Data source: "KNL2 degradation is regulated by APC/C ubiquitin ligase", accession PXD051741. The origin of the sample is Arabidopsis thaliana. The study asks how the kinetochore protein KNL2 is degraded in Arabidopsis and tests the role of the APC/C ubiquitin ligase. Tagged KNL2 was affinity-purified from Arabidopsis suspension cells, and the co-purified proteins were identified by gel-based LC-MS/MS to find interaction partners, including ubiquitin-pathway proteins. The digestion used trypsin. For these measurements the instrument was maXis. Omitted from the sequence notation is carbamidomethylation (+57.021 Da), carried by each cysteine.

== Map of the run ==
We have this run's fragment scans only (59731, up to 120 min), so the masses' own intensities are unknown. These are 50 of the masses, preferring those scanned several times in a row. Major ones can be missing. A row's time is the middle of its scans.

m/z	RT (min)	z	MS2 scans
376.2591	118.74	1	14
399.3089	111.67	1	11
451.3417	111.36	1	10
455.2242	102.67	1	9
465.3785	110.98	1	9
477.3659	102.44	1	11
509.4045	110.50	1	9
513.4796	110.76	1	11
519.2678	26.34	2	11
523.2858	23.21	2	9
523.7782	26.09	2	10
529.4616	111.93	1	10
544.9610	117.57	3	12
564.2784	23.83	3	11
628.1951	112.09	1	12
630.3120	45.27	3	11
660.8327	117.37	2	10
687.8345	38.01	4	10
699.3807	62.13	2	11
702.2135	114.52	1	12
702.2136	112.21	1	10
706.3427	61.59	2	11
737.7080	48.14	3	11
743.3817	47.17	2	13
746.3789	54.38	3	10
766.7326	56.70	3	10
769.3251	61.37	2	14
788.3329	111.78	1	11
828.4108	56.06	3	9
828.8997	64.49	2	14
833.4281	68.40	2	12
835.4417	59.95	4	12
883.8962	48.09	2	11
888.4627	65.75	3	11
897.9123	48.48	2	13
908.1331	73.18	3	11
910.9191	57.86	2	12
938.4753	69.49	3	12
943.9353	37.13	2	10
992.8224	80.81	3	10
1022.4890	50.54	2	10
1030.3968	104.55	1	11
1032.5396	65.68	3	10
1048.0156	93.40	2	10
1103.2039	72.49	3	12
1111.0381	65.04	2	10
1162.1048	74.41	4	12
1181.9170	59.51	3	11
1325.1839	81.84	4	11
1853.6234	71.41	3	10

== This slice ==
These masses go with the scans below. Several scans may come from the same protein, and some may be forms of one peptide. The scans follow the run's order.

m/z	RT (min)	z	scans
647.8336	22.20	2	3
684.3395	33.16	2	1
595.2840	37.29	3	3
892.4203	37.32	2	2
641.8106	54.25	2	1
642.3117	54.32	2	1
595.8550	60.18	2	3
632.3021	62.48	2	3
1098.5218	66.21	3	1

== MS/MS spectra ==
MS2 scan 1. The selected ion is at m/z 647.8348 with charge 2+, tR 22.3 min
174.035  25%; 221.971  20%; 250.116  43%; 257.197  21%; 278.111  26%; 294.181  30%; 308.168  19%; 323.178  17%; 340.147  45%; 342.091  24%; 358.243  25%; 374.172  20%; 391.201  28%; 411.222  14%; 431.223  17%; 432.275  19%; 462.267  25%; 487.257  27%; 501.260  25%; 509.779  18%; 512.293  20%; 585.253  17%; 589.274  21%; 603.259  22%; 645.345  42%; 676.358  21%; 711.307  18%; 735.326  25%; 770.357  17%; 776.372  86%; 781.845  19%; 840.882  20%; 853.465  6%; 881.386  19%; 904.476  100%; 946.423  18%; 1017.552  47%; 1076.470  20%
Candidate: NYIKEETIER
Match probability: 0.90
Source protein: Exocyst complex component SEC6 (SEC6, Q94AI6)
Peak labels:
y(7)	904.48
y(6)	776.37
y(8)	1017.55
a(2)	250.12
b(3)	391.20
b(8)-18^2	487.26
b(2)	278.11
y(4)-17	501.26
b(3)-17	374.17

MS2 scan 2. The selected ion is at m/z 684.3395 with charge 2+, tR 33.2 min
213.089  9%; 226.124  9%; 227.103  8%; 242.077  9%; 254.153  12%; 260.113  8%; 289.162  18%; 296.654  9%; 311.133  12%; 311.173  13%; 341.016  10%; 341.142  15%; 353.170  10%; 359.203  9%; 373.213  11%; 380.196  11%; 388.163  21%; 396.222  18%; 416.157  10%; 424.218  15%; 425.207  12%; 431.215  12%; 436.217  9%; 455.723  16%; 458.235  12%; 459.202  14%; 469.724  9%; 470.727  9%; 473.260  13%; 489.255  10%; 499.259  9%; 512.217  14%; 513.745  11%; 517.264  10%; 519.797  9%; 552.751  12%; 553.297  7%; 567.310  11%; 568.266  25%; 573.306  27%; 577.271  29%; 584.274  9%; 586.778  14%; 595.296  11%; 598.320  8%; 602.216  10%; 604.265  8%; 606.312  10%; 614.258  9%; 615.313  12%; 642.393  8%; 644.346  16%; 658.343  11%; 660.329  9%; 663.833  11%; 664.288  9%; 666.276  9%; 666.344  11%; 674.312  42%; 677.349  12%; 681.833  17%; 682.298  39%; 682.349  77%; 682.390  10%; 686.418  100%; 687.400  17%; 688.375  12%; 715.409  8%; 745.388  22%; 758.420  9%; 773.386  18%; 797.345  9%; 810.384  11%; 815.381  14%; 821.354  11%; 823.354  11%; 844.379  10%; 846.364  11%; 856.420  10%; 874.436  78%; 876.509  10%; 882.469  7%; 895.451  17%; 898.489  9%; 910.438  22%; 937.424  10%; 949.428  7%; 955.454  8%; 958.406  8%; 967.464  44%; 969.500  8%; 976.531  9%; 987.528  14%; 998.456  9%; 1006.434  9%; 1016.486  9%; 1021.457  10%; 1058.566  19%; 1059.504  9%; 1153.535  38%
Candidate: TLWGHVSNYYK
Match probability: 0.99
Source protein: Exocyst complex component SEC6 (SEC6, Q94AI6)
Peak labels:
y(8)	967.46
y(5)	674.31
y(9)	1153.54
y(9)^2	577.27
y(9)-18^2	568.27
y(7)	910.44
y(6)	773.39
b(8)	895.45
y(7)^2	455.72
b(4)	458.24
b(5)	595.30

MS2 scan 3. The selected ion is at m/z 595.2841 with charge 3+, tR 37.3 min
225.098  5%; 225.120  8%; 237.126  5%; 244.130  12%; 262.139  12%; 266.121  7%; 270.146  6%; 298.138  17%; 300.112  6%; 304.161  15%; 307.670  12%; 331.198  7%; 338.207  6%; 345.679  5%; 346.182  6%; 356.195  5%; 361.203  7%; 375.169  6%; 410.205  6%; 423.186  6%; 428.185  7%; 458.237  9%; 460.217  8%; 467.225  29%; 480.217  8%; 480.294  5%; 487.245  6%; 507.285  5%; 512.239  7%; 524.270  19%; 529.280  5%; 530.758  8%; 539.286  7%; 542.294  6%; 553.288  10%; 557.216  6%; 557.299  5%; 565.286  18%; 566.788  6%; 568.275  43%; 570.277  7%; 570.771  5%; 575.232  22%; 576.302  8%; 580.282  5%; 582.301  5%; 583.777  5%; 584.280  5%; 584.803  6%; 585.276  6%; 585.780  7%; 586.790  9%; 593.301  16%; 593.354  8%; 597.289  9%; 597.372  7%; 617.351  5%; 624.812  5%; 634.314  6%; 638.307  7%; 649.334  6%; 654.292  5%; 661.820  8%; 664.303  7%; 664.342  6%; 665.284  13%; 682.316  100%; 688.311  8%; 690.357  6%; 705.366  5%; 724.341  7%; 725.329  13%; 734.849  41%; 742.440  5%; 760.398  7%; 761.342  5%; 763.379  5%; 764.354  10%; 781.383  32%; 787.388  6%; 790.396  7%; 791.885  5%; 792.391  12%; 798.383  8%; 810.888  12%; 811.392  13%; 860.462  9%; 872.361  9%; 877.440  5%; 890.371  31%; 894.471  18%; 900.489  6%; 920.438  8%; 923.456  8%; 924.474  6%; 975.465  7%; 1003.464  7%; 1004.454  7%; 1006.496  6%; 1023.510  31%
Candidate: DSLSDDKEIVNTYER
Match probability: 0.99
Source protein: Exocyst complex component SEC6 (SEC6, Q94AI6)
Peak labels:
y(5)	682.32
y(4)	568.28
y(12)^2	734.85
y(6)	781.38
b(8)	890.37
y(8)	1023.51
y(3)	467.23
y(7)	894.47
b(3)-18	298.14
y(2)	304.16
y(5)-17	665.28
int(DK)	244.13
y(6)-17	764.35
b(8)-18	872.36
y(9)^2	576.30
b(9)	1003.46
a(9)	975.47
y(5)-18	664.30
y(8)-17	1006.50
y(10)-18^2	624.81
y(7)-17	877.44
y(6)-18	763.38
b(7)	761.34

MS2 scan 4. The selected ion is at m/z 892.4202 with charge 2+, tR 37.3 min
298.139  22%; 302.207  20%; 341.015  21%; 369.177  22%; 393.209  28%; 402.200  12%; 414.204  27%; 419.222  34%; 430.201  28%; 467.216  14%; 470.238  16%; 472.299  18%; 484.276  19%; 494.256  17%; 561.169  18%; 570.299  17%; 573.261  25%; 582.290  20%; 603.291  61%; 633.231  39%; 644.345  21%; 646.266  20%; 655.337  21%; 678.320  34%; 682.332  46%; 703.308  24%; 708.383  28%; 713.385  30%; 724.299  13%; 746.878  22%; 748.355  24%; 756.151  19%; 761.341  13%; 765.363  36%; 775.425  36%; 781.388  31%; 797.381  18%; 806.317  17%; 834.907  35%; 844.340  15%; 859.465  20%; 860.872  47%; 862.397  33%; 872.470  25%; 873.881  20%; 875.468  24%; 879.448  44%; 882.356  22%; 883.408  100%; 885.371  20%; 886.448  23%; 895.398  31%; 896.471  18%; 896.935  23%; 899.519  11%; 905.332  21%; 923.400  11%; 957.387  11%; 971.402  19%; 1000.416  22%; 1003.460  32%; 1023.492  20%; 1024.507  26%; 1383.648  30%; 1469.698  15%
The same neutral mass as scan 3, in a different charge state and at about the same time. The peaks in common include scan 3's b(7), b(9), y(3), y(6) and y(8).
Candidate: DSLSDDKEIVNTYER
Match probability: 0.90
Source protein: Exocyst complex component SEC6 (SEC6, Q94AI6)
Peak labels:
parent-18^2	883.41
y(11)-18^2	682.33
b(6)	633.23
y(14)^2	834.91
b(9)	1003.46
y(6)	781.39
b(3)-18	298.14
y(8)	1023.49
y(3)	467.22
b(7)	761.34

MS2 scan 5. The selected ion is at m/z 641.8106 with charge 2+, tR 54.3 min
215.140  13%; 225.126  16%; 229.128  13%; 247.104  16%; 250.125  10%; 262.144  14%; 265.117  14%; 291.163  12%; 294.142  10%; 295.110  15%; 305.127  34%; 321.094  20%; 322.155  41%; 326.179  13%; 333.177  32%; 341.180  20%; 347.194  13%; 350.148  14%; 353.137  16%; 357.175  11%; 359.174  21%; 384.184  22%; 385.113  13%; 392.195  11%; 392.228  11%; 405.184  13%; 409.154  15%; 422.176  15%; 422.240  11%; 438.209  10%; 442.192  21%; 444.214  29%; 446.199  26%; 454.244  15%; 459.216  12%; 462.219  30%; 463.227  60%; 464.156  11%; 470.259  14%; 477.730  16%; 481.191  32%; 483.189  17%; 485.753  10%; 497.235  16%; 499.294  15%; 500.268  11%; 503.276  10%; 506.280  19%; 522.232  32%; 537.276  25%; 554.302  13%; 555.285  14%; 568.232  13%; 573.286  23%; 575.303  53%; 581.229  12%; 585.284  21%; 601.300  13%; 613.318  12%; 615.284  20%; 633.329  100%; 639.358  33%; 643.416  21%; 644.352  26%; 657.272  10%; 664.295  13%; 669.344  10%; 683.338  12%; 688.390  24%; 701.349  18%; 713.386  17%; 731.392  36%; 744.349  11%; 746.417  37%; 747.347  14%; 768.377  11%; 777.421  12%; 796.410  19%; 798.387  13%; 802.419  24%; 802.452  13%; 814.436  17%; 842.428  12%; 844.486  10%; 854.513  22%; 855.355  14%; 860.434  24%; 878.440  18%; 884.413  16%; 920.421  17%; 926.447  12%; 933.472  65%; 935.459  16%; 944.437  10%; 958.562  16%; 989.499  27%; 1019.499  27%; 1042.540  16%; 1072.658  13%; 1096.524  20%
Candidate: WYMNILEADK
Match probability: 0.99
Source protein: Exocyst complex component SEC6 (SEC6, Q94AI6)
Peak labels:
y(8)	933.47
y(5)	575.30
a(2)	322.16
b(3)	481.19
y(3)	333.18
y(4)	462.22
y(4)-18	444.21
y(6)	688.39
y(7)	802.42
y(9)	1096.52
y(2)	262.14
b(2)	350.15

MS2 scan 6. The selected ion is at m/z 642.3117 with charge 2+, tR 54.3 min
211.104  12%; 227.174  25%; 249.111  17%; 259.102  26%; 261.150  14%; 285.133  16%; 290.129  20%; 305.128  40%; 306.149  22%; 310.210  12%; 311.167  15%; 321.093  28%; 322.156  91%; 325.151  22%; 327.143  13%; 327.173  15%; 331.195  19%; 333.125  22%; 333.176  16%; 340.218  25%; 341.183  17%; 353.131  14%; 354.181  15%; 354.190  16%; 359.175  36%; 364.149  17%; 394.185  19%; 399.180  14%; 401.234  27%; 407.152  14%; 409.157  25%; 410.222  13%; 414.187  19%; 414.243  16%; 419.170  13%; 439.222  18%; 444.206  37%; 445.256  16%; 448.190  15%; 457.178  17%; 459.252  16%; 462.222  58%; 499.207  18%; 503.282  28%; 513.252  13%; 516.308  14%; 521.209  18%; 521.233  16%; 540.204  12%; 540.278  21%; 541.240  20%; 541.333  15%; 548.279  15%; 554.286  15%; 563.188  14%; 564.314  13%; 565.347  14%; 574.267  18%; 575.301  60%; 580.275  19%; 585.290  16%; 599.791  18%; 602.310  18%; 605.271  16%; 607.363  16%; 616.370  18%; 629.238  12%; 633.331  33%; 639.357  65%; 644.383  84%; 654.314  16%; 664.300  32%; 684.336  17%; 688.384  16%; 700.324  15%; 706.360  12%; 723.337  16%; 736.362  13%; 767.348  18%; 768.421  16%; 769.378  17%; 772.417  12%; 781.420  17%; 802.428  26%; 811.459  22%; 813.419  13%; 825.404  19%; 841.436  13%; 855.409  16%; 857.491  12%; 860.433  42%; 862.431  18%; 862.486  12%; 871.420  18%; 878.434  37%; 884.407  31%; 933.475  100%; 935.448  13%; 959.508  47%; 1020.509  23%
Candidate: WYMNILEADK isolated at M+1
Match probability: 0.99
Source protein: Exocyst complex component SEC6 (SEC6, Q94AI6)
Peak labels:
y(8)	933.48
a(2)	322.16
y(5)	575.30
y(4)	462.22
y(4)-18	444.21
y(7)	802.43
y(3)	333.18
y(6)	688.38

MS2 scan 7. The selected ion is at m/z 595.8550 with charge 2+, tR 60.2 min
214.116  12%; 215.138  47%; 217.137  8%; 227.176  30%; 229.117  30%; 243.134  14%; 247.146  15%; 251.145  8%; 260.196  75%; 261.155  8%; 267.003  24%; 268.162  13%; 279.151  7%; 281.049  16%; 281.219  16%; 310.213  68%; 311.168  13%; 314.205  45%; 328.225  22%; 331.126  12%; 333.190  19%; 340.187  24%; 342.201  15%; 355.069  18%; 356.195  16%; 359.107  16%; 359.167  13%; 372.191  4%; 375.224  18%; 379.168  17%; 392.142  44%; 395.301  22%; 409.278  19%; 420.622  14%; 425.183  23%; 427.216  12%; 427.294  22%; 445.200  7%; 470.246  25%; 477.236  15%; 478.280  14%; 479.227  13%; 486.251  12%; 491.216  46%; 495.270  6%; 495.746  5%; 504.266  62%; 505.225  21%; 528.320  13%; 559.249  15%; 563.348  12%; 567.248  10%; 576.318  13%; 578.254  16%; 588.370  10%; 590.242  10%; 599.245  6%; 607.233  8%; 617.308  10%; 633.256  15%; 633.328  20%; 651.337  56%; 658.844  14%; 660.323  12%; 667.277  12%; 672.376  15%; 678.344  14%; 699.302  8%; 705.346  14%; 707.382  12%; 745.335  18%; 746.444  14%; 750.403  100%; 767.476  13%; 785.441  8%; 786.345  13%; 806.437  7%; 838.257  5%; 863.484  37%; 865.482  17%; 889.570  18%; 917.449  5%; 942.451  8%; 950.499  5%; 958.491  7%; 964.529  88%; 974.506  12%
Candidate: LLTLVFEDLK
Match probability: 0.99
Source protein: Exocyst complex component SEC6 (SEC6, Q94AI6)
Peak labels:
y(6)	750.40
y(8)	964.53
y(2)	260.20
b(3)-18	310.21
y(4)	504.27
y(5)	651.34
int(VFED)	491.22
int(TLV)	314.21
y(7)	863.48
b(2)	227.18
int(LTLV)	427.29
b(3)	328.23
int(FEDL)	505.23
y(5)-18	633.33
y(3)	375.22
y(4)-18	486.25

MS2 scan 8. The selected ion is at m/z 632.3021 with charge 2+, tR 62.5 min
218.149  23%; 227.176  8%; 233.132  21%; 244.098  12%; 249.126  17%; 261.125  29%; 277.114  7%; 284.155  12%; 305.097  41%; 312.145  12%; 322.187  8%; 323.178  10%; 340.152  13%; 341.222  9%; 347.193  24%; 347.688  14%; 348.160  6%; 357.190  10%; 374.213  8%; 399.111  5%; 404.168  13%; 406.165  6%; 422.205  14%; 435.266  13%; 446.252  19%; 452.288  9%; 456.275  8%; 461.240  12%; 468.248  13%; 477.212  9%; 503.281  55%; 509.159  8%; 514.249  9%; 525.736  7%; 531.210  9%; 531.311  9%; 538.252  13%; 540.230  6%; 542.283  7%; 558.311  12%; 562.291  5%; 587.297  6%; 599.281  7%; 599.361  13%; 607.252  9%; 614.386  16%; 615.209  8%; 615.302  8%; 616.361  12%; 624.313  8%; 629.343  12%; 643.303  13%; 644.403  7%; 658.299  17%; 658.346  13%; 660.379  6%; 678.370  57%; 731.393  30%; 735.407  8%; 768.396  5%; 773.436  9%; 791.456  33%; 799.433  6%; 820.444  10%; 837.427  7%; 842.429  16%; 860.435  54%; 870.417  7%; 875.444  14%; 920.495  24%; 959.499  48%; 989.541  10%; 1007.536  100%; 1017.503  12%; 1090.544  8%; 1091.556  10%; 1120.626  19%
Candidate: (ac)-MMVEDLGVEAK
Match probability: 0.99
Source protein: Exocyst complex component SEC6 (SEC6, Q94AI6)
Peak labels:
y(5)	503.28
y(8)	860.44
y(9)	959.50
b(2)	305.10
y(7)	731.39
y(3)	347.19
y(2)	218.15
y(4)	446.25
y(8)-18	842.43
y(8)-17^2	422.21
b(3)	404.17
y(6)	616.36
y(10) M+1	1091.56
y(7)-18^2	357.19
y(10)	1090.54

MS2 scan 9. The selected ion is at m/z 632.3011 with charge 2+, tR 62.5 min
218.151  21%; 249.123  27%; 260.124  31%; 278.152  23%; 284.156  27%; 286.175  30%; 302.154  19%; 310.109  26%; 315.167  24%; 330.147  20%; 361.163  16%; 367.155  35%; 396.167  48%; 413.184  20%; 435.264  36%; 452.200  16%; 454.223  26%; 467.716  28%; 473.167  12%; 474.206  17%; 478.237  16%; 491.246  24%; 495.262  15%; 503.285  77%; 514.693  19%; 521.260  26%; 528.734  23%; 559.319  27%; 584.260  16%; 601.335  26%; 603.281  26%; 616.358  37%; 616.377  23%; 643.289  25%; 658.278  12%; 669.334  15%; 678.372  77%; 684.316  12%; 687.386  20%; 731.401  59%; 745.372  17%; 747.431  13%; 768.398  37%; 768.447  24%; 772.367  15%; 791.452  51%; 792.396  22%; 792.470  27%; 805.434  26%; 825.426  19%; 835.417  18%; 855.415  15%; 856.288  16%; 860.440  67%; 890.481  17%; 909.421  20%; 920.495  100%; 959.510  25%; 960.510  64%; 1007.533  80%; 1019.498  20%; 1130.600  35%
Same precursor as scan 8 and at about the same time. The peaks in common include that scan's y(2), y(5), y(7), y(8) and y(9).
Candidate: (ac)-MMVEDLGVEAK
Match probability: 0.99
Source protein: Exocyst complex component SEC6 (SEC6, Q94AI6)
Peak labels:
y(5)	503.29
y(8)	860.44
y(7)	731.40
y(9)	959.51
y(2)	218.15

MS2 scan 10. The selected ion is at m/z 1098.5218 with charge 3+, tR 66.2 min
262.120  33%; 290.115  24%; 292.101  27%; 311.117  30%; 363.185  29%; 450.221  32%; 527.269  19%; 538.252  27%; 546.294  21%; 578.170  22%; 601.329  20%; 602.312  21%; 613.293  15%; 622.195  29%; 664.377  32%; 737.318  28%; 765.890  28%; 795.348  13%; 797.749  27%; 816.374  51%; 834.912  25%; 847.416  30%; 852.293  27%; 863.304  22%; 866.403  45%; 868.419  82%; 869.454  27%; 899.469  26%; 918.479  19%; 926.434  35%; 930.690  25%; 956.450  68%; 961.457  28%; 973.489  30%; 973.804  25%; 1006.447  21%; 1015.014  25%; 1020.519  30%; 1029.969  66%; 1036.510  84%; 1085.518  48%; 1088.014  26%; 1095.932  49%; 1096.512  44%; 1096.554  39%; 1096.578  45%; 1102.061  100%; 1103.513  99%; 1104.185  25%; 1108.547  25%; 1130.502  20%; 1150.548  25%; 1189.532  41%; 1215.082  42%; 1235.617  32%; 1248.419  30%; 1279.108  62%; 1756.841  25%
Candidate: QQANDAQLSTM(ox)VAEQVEQAQAGLESLSSSEK
Match probability: 0.60
Source protein: Exocyst complex component SEC6 (SEC6, Q94AI6), if the peptide is right
Peak labels:
y(10)	1036.51
b(9)	956.45
y(8)	866.40
y(4)	450.22
y(12)	1235.62
y(3)	363.19

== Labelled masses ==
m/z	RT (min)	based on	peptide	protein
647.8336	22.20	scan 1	NYIKEETIER	SEC6
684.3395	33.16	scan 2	TLWGHVSNYYK	SEC6
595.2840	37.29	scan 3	DSLSDDKEIVNTYER	SEC6
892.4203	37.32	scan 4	DSLSDDKEIVNTYER	SEC6
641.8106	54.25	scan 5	WYMNILEADK	SEC6
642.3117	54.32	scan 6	WYMNILEADK isolated at M+1	SEC6
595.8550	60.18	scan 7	LLTLVFEDLK	SEC6
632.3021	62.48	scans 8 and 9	(ac)-MMVEDLGVEAK	SEC6
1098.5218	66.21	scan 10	QQANDAQLSTM(ox)VAEQVEQAQAGLESLSSSEK (uncertain)	SEC6, if the peptide is right

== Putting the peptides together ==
- Scans 1, 2, 3, 4, 5, 6, 7, 8 and 9: 6 peptides of Exocyst complex component SEC6 (SEC6, Q94AI6). These scans cover residues 1-11, 133-147, 186-196, 289-298, 410-419 and 621-630 of its 752 residues. Scan 10 may belong here too.